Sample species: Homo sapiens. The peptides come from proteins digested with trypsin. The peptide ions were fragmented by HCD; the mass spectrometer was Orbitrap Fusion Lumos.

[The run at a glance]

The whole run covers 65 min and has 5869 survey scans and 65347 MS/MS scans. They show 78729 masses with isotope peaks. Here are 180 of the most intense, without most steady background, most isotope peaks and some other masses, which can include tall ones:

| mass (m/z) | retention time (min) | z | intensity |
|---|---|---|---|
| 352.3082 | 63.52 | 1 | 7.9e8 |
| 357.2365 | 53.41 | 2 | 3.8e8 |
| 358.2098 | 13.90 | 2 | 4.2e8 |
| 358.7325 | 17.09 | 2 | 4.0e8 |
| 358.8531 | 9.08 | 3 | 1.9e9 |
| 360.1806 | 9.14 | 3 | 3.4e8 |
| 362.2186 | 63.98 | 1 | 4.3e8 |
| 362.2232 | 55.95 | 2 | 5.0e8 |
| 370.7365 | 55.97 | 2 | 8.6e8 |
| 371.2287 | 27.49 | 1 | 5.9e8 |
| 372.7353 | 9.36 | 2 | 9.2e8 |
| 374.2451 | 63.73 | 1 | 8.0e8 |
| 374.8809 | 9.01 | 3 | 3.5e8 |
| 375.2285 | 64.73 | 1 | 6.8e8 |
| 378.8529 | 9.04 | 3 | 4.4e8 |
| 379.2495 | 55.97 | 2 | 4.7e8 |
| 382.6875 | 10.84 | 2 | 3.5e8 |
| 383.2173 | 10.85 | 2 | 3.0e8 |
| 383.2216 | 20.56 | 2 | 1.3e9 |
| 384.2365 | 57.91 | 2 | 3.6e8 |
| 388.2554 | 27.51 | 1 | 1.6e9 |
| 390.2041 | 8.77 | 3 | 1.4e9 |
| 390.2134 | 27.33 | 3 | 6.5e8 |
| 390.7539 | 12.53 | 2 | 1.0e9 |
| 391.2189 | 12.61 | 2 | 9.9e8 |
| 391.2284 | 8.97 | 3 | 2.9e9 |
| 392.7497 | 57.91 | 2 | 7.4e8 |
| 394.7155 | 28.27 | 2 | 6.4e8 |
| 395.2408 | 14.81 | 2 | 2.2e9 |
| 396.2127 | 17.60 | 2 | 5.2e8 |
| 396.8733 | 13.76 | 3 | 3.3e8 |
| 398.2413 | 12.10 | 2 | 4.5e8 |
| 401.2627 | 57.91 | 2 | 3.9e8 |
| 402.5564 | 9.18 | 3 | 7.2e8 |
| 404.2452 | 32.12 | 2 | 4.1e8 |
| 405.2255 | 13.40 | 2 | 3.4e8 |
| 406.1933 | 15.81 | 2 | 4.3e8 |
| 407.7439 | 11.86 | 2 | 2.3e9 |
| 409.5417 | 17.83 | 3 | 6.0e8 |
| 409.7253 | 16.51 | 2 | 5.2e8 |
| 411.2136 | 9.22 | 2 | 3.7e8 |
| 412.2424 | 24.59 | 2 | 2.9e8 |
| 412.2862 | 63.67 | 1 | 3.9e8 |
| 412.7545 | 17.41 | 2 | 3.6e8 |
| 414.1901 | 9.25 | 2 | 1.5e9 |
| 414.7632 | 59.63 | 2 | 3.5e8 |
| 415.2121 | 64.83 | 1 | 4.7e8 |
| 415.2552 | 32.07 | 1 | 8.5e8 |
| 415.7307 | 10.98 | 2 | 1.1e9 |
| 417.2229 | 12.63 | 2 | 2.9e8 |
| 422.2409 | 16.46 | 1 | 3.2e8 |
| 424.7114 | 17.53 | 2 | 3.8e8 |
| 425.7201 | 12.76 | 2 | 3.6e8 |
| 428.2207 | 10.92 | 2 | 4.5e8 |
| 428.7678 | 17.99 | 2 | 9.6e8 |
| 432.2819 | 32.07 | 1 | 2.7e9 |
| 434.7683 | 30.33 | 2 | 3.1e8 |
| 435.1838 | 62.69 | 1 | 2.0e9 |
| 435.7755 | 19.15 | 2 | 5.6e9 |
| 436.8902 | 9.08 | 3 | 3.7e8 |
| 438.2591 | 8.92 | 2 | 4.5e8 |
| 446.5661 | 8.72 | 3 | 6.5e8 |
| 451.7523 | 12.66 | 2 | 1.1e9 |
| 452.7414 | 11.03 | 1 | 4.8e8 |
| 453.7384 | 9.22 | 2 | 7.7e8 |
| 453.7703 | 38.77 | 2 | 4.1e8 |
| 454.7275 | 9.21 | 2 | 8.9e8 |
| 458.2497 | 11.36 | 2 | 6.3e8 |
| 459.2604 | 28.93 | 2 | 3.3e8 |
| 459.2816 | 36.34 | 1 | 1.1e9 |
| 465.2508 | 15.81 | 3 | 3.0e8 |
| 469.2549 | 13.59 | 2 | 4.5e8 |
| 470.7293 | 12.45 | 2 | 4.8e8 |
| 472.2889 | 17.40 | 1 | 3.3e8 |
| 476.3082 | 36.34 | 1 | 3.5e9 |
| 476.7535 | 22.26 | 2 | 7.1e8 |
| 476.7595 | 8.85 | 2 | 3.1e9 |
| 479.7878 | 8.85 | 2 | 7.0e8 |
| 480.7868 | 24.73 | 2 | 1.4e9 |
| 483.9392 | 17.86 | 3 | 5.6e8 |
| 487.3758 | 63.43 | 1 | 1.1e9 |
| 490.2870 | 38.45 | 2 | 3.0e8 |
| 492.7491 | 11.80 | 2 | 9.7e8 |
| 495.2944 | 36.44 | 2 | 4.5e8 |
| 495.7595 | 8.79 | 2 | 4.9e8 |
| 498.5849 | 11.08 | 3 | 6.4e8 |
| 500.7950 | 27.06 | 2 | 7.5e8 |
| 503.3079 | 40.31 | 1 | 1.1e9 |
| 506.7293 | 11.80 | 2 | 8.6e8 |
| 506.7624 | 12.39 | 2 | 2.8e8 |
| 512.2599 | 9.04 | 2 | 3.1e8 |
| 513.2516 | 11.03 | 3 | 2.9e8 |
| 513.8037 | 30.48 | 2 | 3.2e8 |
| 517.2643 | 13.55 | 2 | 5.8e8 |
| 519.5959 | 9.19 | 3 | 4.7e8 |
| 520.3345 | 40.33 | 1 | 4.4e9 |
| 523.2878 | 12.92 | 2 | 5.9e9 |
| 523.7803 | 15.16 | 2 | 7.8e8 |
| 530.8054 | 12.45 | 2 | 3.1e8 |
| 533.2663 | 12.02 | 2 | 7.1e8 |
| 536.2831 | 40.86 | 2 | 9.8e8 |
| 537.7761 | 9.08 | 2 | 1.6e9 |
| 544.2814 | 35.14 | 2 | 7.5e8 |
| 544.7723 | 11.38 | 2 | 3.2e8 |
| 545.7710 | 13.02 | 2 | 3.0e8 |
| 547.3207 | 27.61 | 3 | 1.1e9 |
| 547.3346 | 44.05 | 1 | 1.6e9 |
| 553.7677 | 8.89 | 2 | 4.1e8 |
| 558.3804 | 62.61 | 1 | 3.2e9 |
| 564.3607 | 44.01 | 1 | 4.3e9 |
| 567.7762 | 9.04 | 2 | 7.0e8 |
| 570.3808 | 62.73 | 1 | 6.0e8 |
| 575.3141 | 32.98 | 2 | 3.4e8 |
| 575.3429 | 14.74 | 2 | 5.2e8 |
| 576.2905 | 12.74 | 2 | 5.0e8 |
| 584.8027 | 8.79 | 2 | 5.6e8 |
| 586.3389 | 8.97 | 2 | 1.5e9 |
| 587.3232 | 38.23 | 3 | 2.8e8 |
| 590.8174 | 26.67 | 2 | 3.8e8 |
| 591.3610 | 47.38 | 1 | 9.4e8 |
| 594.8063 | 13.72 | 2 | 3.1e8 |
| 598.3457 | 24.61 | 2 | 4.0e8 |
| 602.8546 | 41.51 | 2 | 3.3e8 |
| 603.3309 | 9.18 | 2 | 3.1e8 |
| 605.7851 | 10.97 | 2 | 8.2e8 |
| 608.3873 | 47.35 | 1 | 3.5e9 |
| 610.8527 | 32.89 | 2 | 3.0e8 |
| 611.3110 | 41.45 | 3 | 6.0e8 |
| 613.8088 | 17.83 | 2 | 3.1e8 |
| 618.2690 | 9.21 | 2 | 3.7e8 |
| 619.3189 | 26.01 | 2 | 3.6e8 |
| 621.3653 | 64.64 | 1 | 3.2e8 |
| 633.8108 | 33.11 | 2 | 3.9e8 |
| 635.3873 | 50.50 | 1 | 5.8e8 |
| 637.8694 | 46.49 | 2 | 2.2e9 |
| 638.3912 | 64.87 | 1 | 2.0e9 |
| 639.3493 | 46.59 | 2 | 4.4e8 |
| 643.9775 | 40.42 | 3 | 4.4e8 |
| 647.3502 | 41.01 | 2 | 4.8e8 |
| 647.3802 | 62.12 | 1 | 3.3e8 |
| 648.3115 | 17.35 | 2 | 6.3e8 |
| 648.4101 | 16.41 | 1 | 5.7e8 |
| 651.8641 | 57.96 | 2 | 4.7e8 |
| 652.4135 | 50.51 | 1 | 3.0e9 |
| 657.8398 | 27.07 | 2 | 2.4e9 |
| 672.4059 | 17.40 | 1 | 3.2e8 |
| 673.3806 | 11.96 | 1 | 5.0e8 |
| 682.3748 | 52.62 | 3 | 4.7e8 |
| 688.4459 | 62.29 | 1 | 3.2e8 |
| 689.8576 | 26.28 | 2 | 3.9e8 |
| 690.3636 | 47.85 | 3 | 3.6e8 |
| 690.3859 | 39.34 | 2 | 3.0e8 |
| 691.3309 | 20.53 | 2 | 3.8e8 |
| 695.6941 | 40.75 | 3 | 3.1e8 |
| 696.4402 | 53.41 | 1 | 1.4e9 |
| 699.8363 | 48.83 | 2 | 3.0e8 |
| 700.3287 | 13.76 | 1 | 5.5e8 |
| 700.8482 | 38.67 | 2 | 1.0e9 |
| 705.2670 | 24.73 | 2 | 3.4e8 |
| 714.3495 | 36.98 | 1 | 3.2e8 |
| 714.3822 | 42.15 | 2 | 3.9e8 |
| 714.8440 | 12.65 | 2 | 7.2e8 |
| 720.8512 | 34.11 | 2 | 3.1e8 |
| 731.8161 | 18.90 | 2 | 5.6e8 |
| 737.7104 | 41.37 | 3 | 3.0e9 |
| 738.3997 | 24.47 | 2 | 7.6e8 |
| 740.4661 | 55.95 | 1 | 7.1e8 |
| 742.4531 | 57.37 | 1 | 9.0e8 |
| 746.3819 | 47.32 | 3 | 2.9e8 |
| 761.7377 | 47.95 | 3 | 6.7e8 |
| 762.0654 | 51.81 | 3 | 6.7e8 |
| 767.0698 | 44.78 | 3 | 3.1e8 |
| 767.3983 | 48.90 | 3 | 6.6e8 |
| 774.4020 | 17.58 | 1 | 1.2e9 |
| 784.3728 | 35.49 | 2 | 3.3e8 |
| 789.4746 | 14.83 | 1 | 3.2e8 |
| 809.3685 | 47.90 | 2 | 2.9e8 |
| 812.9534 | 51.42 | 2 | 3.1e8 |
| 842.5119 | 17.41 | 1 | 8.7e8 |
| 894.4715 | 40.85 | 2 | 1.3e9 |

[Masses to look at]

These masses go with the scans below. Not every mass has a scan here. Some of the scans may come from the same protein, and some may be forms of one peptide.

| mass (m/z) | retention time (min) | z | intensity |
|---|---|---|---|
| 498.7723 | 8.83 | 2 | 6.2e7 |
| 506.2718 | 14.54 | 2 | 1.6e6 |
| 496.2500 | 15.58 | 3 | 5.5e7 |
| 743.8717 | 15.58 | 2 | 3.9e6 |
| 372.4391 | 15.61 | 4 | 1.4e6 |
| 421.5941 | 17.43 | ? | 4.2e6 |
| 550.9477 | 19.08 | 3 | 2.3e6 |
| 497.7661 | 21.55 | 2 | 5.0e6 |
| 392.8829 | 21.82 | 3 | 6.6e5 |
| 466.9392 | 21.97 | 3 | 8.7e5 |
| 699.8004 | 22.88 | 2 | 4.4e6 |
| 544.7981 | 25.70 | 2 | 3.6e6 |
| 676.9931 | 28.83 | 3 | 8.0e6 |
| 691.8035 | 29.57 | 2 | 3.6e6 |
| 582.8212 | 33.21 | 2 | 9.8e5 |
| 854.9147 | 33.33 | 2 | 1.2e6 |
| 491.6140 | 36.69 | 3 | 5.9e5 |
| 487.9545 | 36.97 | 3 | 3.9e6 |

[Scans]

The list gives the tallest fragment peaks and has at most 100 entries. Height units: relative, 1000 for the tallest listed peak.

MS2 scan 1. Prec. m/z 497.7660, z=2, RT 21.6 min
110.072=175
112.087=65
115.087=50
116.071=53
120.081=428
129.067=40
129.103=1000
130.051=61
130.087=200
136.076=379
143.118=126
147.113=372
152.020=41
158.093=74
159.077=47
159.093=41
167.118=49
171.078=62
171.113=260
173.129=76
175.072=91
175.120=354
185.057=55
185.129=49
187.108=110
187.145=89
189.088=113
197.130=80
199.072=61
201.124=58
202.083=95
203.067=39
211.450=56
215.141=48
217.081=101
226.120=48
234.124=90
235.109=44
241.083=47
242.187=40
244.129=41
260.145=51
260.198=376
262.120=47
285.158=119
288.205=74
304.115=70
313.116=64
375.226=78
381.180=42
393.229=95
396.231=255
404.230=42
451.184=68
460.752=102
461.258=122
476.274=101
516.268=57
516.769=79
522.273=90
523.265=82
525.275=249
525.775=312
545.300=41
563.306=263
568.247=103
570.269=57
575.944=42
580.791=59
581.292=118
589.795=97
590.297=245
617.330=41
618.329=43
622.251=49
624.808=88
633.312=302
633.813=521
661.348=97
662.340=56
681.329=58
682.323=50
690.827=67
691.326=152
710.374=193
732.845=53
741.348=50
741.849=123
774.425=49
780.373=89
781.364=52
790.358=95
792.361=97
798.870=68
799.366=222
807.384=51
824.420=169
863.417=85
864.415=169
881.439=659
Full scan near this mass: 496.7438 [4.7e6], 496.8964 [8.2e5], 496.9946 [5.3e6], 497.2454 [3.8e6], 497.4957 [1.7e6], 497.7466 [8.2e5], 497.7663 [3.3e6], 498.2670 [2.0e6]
Peptide candidates:
  IGNFSTDIK, 99%
Ions assigned: 147.113 -> y1, 260.198 -> y2, 375.226 -> y3, 476.274 -> y4, 563.306 -> y5, 710.374 -> y6, 824.420 -> y7, 881.439 -> y8, 171.113 -> b2, 285.158 -> b3, 129.103 -> y1-H2O, 130.087 -> y1-NH3, 242.187 -> y2-H2O, 545.300 -> y5-H2O, 807.384 -> y7-NH3, 864.415 -> y8-NH3, 143.118 -> a2, 304.115 -> int(STD), 451.184 -> int(FSTD), 120.081 -> imm(F)

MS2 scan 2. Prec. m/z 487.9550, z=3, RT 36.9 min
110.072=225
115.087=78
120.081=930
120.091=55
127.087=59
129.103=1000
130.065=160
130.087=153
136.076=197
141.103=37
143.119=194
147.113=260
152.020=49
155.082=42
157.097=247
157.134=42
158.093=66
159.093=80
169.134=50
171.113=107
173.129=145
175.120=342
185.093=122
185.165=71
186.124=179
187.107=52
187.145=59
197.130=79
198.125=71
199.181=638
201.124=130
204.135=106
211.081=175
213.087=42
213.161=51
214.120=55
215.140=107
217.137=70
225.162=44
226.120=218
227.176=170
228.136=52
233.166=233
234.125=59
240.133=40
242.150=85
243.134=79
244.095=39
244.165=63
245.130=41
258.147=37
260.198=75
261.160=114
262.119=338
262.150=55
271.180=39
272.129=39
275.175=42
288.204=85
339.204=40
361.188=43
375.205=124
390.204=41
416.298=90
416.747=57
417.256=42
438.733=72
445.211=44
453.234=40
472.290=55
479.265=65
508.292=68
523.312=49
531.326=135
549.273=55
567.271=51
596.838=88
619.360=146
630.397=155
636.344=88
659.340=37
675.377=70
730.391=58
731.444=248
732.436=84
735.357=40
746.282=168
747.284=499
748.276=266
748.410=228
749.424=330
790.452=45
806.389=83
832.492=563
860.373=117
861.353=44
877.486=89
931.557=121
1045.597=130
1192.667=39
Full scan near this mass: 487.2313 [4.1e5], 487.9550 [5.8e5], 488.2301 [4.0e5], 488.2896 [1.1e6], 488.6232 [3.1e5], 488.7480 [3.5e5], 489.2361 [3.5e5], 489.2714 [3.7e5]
Peptide candidates:
  GVIFNVTTVDLKR, 98%
Ions assigned: 175.120 -> y1, 416.298 -> y3, 531.326 -> y4, 630.397 -> y5, 731.444 -> y6, 832.492 -> y7, 416.747 -> y7++, 931.557 -> y8, 1045.597 -> y9, 523.312 -> y9++, 1192.667 -> y10, 596.838 -> y10++, 157.097 -> b2, 417.256 -> b4, 158.093 -> y1-NH3, 129.103 -> a2, 361.188 -> int(FNV), 375.205 -> int(IFN), 120.081 -> imm(F)

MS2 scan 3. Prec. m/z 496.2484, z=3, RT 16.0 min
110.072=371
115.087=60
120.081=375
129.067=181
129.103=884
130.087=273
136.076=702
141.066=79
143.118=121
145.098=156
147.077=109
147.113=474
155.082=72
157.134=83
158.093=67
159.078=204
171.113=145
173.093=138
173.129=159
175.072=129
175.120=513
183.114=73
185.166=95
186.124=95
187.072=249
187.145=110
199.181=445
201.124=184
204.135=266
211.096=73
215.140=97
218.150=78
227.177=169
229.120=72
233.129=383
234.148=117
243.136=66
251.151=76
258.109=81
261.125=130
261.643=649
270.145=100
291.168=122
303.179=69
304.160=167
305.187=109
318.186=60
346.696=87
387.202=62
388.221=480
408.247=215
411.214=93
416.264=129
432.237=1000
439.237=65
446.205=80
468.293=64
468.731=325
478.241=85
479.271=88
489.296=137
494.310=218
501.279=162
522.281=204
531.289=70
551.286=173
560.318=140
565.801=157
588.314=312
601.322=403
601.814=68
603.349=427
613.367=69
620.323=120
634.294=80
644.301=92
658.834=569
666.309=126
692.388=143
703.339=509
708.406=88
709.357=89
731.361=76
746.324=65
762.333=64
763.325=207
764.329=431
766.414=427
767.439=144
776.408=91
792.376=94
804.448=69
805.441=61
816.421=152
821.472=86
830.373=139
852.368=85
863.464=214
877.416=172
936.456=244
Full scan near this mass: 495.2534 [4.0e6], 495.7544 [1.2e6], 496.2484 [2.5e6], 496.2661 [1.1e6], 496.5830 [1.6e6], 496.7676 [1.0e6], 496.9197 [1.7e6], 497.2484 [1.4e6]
Peptide candidates:
  HRLDLGEDYPSGK, 99%
Ions assigned: 147.113 -> y1, 204.135 -> y2, 291.168 -> y3, 388.221 -> y4, 551.286 -> y5, 666.309 -> y6, 852.368 -> y8, 522.281 -> b4, 261.643 -> b4++, 318.186 -> b5++, 692.388 -> b6, 346.696 -> b6++, 411.214 -> b7++, 936.456 -> b8, 468.731 -> b8++, 129.103 -> y1-H2O, 130.087 -> y1-NH3, 186.124 -> y2-H2O, 110.072 -> imm(H), 136.076 -> imm(Y)

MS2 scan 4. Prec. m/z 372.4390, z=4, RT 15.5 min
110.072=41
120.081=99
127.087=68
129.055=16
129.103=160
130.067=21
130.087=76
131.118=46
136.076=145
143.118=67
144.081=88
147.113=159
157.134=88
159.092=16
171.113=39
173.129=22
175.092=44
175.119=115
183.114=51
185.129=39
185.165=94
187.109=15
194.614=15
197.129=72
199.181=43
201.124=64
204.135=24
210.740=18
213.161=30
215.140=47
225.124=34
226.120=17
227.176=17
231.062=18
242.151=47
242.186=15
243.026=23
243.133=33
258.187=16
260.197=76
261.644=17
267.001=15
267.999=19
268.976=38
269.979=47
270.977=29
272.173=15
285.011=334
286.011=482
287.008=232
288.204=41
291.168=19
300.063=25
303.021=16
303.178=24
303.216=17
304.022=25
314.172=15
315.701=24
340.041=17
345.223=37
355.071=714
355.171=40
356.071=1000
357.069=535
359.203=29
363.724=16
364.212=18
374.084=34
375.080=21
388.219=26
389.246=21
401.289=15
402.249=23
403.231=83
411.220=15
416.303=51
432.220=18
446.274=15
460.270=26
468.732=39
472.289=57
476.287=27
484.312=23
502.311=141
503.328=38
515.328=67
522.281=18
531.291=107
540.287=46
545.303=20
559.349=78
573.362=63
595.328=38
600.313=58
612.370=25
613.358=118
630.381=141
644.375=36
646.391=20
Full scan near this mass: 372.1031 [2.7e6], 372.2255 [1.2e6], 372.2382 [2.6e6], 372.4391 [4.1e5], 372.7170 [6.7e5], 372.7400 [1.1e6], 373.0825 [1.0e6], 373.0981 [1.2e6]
Same neutral mass as scan 3, in a different charge state and at about the same time. Shared peaks include that scan's b4, b4++, b7++, b8++, y1, y2, y3 and y4.
Peptide candidates:
  HRLDLGEDYPSGK, 90%
Ions assigned: 147.113 -> y1, 204.135 -> y2, 291.168 -> y3, 388.219 -> y4, 194.614 -> y4++, 522.281 -> b4, 261.644 -> b4++, 411.220 -> b7++, 468.732 -> b8++, 129.103 -> y1-H2O, 130.087 -> y1-NH3, 187.109 -> y2-NH3, 389.246 -> b3-H2O, 110.072 -> imm(H), 136.076 -> imm(Y)

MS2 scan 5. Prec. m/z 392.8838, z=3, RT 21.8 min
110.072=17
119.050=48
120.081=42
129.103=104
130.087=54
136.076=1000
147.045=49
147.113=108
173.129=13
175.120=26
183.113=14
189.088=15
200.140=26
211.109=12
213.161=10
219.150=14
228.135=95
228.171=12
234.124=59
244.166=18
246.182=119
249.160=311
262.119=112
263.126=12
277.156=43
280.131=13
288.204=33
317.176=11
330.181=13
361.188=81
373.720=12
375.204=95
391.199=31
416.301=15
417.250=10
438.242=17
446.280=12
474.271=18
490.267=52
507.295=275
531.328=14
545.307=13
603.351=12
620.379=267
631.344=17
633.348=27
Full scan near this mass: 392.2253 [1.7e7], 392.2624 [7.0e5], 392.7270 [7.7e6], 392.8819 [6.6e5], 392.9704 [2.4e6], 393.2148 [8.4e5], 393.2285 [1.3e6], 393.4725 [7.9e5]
Peptide candidates:
  [+42.0106]-EFVTALADLR, 45%
  LM[+15.9949]KELEEIR, 5%
  none of these, 50%
The fragments do not clearly separate these candidates.
Ions assigned, taking the likeliest candidate: 175.120 -> y1, 288.204 -> y2, 474.271 -> y4, 120.081 -> imm(F)

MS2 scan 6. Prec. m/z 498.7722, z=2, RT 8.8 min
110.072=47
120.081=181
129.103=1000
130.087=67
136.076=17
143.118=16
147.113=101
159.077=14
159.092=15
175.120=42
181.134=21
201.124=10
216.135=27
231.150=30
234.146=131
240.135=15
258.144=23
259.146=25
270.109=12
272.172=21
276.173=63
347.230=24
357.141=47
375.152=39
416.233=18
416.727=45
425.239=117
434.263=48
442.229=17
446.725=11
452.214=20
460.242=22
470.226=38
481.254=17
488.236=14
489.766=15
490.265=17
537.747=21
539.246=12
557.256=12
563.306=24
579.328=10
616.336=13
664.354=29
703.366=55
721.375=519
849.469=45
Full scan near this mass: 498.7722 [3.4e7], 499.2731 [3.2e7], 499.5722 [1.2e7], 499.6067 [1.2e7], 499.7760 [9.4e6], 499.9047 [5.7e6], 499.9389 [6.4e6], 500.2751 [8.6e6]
Peptide candidates:
  FKGTESISK, 99%
Ions assigned: 147.113 -> y1, 234.146 -> y2, 347.230 -> y3, 434.263 -> y4, 563.306 -> y5, 664.354 -> y6, 721.375 -> y7, 849.469 -> y8, 425.239 -> y8++, 276.173 -> b2, 129.103 -> y1-H2O, 130.087 -> y1-NH3, 216.135 -> y2-H2O, 703.366 -> y7-H2O, 416.727 -> y8-NH3++, 259.146 -> b2-NH3, 416.233 -> b4-H2O, 489.766 -> prec-H2O++, 490.265 -> prec-NH3++, 159.077 -> int(GT), 201.124 -> int(SI), 375.152 -> int(GTES), 120.081 -> imm(F)

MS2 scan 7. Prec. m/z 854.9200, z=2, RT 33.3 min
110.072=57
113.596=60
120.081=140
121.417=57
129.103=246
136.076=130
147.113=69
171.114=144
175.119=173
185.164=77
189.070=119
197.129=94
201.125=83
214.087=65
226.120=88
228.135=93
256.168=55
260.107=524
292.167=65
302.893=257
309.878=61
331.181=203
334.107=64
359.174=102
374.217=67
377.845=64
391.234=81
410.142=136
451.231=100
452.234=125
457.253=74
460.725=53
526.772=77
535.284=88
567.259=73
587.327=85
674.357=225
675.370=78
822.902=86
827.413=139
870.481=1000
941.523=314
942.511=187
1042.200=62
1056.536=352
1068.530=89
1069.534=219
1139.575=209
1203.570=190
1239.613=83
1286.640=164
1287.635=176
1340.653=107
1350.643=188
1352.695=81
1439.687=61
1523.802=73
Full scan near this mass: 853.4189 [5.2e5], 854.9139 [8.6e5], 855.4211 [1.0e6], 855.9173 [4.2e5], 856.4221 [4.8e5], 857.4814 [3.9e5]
Peptide candidates:
  MGAVFM[+15.9949]DAPVSGGVGAAR, 99%
Ions assigned: 175.119 -> y1, 374.217 -> y4, 587.327 -> y7, 674.357 -> y8, 870.481 -> y10, 941.523 -> y11, 1056.536 -> y12, 1203.570 -> y13, 1350.643 -> y14, 189.070 -> b2, 260.107 -> b3, 359.174 -> b4, 1139.575 -> y13-CH4SO, 331.181 -> a4, 171.114 -> int(AV), 197.129 -> int(PV), 228.135 -> int(GAV), 334.107 -> int(M[+15.9949]DA), 410.142 -> int(FM[+15.9949]D), 120.081 -> imm(F)

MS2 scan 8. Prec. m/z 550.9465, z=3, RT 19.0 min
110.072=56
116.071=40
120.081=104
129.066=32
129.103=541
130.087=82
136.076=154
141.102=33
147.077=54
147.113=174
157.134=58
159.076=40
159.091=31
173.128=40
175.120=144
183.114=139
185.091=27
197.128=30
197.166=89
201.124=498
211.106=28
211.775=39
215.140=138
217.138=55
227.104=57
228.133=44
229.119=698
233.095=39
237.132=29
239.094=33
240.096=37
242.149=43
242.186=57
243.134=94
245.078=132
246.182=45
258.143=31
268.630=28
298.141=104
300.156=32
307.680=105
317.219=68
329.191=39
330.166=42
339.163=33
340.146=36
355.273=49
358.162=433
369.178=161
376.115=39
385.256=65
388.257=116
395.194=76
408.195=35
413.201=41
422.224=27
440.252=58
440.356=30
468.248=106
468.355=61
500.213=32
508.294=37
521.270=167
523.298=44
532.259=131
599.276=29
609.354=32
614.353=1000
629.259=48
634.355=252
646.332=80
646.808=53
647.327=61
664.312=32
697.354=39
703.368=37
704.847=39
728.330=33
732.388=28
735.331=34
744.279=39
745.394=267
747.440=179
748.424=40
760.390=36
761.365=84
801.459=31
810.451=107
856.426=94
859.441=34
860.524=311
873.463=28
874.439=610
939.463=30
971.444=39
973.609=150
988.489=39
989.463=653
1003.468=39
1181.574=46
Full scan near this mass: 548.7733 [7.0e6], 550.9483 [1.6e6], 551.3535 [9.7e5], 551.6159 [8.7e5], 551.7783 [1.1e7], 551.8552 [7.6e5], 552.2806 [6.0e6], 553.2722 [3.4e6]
Peptide candidates: unidentified

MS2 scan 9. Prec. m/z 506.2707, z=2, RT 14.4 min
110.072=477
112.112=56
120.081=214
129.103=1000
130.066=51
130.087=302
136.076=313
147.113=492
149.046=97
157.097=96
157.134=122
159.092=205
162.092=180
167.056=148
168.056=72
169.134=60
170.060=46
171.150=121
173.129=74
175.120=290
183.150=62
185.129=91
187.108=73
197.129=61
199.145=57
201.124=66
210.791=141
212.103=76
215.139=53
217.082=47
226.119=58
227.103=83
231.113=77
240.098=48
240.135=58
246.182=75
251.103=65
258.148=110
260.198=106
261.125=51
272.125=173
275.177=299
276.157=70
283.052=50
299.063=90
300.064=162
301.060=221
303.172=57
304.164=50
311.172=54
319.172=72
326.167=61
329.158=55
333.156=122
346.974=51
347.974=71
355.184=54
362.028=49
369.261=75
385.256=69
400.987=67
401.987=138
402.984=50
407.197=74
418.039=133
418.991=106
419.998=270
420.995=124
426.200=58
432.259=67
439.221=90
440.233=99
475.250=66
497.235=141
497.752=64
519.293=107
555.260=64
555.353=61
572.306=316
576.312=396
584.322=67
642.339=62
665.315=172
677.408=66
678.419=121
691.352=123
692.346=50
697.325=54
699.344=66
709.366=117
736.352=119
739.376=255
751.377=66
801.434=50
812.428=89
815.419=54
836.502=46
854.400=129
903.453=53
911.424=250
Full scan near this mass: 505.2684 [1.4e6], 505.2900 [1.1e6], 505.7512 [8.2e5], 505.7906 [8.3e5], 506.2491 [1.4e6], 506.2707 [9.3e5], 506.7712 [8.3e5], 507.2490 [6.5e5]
Peptide candidates:
  [+26.0157]-IYHPNVDK, 85%
  none of these, 15%
Ions assigned: 147.113 -> y1, 475.250 -> y4, 572.306 -> y5, 709.366 -> y6, 355.184 -> y6++, 303.172 -> b2, 440.233 -> b3, 326.167 -> b5++, 129.103 -> y1-H2O, 130.087 -> y1-NH3, 691.352 -> y6-H2O, 692.346 -> y6-NH3, 112.112 -> a1, 275.177 -> a2, 497.752 -> prec-NH3++, 311.172 -> int(PNV), 426.200 -> int(PNVD), 110.072 -> imm(H), 136.076 -> imm(Y)

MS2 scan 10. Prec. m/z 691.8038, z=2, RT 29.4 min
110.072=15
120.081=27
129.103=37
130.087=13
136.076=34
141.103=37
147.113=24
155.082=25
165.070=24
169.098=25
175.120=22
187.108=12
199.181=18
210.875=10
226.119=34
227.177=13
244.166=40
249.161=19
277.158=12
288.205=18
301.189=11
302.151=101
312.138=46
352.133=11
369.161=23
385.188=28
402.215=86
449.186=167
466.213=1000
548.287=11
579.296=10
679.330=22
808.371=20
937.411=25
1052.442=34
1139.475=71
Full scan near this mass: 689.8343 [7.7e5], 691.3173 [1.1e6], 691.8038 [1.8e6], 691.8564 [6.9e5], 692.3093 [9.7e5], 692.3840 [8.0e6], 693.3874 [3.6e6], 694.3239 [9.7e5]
Peptide candidates:
  GSVSDEEMMELR, 90%
Ions assigned: 175.120 -> y1, 288.205 -> y2, 548.287 -> y4, 679.330 -> y5, 808.371 -> y6, 937.411 -> y7, 1052.442 -> y8, 1139.475 -> y9, 226.119 -> b3-H2O

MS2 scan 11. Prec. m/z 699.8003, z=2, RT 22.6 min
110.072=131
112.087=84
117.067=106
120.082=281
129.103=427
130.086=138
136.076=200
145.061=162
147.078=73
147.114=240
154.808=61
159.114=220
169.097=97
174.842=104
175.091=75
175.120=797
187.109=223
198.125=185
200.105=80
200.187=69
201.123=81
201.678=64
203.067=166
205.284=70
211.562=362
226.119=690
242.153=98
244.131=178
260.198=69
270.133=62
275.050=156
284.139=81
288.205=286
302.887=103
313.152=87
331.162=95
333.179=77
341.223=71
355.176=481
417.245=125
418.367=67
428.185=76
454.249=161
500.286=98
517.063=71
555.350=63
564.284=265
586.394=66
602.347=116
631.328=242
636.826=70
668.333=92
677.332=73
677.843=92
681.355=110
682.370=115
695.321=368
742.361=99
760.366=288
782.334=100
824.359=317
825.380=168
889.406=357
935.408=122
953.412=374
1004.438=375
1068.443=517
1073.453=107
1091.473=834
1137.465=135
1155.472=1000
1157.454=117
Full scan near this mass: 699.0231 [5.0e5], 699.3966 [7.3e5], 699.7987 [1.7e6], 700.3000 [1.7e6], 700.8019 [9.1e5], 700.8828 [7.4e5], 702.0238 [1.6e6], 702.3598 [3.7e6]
Against scan 10, this peptide measures about 15.99 Da heavier. Shared peaks include scan 10's y1 and y2. Moved by the same mass: that scan's y4 to 564.284, y5 to 695.321, y6 to 824.359, y7 to 953.412, y8 to 1068.443.
Peptide candidates:
  GSVSDEEMM[+15.9949]ELR, 95%
Ions assigned: 175.120 -> y1, 288.205 -> y2, 417.245 -> y3, 564.284 -> y4, 695.321 -> y5, 824.359 -> y6, 953.412 -> y7, 1068.443 -> y8, 1155.472 -> y9, 145.061 -> b2, 244.131 -> b3, 331.162 -> b4, 500.286 -> y4-CH4SO, 631.328 -> y5-CH4SO, 760.366 -> y6-CH4SO, 889.406 -> y7-CH4SO, 935.408 -> y7-H2O, 1004.438 -> y8-CH4SO, 1091.473 -> y9-CH4SO, 1137.465 -> y9-H2O, 226.119 -> b3-H2O, 313.152 -> b4-H2O, 428.185 -> b5-H2O, 117.067 -> a2, 159.114 -> int(SV-CO), 169.097 -> int(SV-H2O), 187.109 -> int(SV), 203.067 -> int(SD), 112.087 -> imm(R-NH3)

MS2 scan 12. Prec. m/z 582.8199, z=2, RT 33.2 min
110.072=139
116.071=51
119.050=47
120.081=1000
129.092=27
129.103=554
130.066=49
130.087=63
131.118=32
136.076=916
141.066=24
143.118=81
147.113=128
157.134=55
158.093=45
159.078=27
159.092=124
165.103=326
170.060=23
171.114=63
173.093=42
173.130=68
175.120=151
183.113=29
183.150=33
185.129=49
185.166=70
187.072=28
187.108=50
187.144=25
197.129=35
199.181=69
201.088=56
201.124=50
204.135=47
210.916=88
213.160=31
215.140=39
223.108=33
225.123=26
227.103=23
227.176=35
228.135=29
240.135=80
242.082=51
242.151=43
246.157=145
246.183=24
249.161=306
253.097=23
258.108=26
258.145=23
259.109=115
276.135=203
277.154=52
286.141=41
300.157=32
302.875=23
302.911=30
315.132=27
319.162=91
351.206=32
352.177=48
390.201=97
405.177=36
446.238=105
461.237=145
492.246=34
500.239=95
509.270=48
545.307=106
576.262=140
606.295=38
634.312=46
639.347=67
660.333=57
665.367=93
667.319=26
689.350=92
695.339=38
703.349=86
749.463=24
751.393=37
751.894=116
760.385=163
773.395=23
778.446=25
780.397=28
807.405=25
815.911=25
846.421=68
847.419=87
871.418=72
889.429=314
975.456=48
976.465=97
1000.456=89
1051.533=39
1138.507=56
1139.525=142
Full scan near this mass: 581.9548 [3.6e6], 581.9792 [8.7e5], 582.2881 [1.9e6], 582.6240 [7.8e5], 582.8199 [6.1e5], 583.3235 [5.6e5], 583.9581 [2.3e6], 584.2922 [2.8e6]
Peptide candidates:
  LGDTLGVGTFGK, 95%
Ions assigned: 147.113 -> y1, 204.135 -> y2, 351.206 -> y3, 509.270 -> y5, 665.367 -> y7, 778.446 -> y8, 1051.533 -> y11, 171.114 -> b2, 286.141 -> b3, 129.103 -> y1-H2O, 130.087 -> y1-NH3, 187.108 -> y2-NH3, 492.246 -> y5-NH3, 143.118 -> a2, 258.145 -> a3, 120.081 -> imm(F)

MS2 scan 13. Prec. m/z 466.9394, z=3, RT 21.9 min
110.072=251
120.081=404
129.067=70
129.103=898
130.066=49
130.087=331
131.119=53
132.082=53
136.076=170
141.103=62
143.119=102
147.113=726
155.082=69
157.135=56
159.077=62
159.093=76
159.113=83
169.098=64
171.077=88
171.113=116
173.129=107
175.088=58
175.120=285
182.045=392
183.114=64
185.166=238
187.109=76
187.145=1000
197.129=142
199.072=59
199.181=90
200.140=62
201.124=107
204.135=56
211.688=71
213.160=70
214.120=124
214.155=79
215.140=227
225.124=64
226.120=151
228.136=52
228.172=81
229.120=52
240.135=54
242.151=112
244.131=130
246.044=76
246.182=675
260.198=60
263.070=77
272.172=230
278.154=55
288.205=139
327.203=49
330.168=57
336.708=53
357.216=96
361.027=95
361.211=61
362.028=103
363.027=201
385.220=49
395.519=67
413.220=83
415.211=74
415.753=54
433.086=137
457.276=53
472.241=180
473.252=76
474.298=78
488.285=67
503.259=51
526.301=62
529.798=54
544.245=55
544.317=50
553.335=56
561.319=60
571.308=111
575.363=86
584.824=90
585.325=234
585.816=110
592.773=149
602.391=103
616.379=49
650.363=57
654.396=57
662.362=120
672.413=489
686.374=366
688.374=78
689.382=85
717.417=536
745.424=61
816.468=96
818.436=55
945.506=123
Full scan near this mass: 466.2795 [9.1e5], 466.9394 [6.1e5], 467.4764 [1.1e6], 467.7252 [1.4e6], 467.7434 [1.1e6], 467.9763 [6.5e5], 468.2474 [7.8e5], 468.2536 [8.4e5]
Peptide candidates:
  VLQIEAEKAELR, 90%
Ions assigned: 175.120 -> y1, 288.205 -> y2, 488.285 -> y4, 616.379 -> y5, 745.424 -> y6, 816.468 -> y7, 945.506 -> y8, 473.252 -> y8++, 529.798 -> y9++, 650.363 -> y11++, 213.160 -> b2, 584.824 -> y10-H2O++, 185.166 -> a2

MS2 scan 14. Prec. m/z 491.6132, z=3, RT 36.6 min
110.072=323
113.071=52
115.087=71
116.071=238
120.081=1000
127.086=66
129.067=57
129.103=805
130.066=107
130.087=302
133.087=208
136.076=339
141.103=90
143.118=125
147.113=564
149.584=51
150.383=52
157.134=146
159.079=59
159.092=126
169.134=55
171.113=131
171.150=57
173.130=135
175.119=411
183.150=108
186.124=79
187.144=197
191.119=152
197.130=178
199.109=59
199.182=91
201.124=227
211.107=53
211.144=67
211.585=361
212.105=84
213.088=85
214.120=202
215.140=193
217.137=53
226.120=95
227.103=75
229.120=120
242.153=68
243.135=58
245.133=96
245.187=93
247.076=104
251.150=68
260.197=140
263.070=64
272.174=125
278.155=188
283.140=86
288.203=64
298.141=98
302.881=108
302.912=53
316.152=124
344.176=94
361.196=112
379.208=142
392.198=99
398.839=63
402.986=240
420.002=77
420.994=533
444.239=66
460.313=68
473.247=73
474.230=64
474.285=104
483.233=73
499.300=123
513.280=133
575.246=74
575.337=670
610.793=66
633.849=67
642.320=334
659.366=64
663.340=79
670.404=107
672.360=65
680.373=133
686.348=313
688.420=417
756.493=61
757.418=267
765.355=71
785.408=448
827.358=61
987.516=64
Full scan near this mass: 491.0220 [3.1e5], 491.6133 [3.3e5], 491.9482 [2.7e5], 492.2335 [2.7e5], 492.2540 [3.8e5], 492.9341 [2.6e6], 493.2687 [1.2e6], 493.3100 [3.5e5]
Peptide candidates:
  ITREEGVLTLWR, 99%
Ions assigned: 175.119 -> y1, 361.196 -> y2, 474.285 -> y3, 575.337 -> y4, 688.420 -> y5, 680.373 -> y11++, 215.140 -> b2, 186.124 -> b3++, 686.348 -> b6, 785.408 -> b7, 344.176 -> y2-NH3, 670.404 -> y5-H2O, 197.130 -> b2-H2O, 187.144 -> a2, 757.418 -> a7, 159.092 -> imm(W)

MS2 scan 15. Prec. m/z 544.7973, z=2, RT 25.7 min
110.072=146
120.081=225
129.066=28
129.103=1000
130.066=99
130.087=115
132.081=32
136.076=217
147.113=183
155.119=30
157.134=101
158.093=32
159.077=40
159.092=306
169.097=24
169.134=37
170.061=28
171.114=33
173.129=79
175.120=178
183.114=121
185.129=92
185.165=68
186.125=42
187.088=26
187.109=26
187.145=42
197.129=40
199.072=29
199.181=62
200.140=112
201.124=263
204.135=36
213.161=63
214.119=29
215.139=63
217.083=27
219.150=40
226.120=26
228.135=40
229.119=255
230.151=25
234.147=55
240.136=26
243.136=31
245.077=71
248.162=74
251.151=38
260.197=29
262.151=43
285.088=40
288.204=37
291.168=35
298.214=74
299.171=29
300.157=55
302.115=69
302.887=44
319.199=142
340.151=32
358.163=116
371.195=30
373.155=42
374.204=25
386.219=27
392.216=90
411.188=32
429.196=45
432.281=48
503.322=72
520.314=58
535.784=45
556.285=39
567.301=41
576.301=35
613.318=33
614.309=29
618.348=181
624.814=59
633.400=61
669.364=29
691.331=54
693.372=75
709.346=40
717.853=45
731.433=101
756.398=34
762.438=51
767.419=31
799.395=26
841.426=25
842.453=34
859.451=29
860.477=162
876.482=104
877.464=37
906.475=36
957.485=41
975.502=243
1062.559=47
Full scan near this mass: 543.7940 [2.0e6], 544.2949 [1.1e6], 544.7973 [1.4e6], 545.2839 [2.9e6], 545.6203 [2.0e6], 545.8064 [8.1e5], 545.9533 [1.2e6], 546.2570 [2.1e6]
Peptide candidates:
  IDEIDAIATK, 99%
Ions assigned: 147.113 -> y1, 248.162 -> y2, 319.199 -> y3, 432.281 -> y4, 503.322 -> y5, 618.348 -> y6, 731.433 -> y7, 860.477 -> y8, 975.502 -> y9, 229.119 -> b2, 358.163 -> b3, 841.426 -> b8, 129.103 -> y1-H2O, 130.087 -> y1-NH3, 230.151 -> y2-H2O, 957.485 -> y9-H2O, 340.151 -> b3-H2O, 201.124 -> a2, 300.157 -> int(IDA), 371.195 -> int(DAIA), 429.196 -> int(EIDA)

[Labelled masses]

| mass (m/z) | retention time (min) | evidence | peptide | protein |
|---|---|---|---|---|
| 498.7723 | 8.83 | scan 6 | FKGTESISK | FKBP3 |
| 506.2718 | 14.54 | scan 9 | [+26.0157]-IYHPNVDK | UBE2N (or a close relative) |
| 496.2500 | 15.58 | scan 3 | HRLDLGEDYPSGK | DHX15 |
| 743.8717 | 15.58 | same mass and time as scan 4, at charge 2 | HRLDLGEDYPSGK | DHX15 |
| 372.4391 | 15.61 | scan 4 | HRLDLGEDYPSGK | DHX15 |
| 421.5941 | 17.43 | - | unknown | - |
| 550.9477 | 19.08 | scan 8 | unknown | - |
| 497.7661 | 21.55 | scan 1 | IGNFSTDIK | LCP1 |
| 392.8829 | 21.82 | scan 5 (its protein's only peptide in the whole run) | [+42.0106]-EFVTALADLR (only a guess) | TRIM61, if the peptide is right (rests on one peptide) |
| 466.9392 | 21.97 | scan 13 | VLQIEAEKAELR | NDUFB5 |
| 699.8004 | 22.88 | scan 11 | GSVSDEEMM[+15.9949]ELR | LCP1 |
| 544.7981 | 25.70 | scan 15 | IDEIDAIATK | PSMC4 |
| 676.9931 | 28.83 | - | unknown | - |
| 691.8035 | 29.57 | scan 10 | GSVSDEEMMELR | LCP1 |
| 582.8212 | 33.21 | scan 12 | LGDTLGVGTFGK | PRKAA1 (or a close relative) |
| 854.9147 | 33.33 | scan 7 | MGAVFM[+15.9949]DAPVSGGVGAAR | HIBADH |
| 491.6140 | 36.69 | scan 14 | ITREEGVLTLWR | SLC25A11 |
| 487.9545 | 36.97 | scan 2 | GVIFNVTTVDLKR | CLIC6 |

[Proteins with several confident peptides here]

- Scans 1, 10 and 11: 2 peptides of Plastin-2 (LCP1, P13796). These scans cover residues 4-15 and 286-294 of its 627 residues.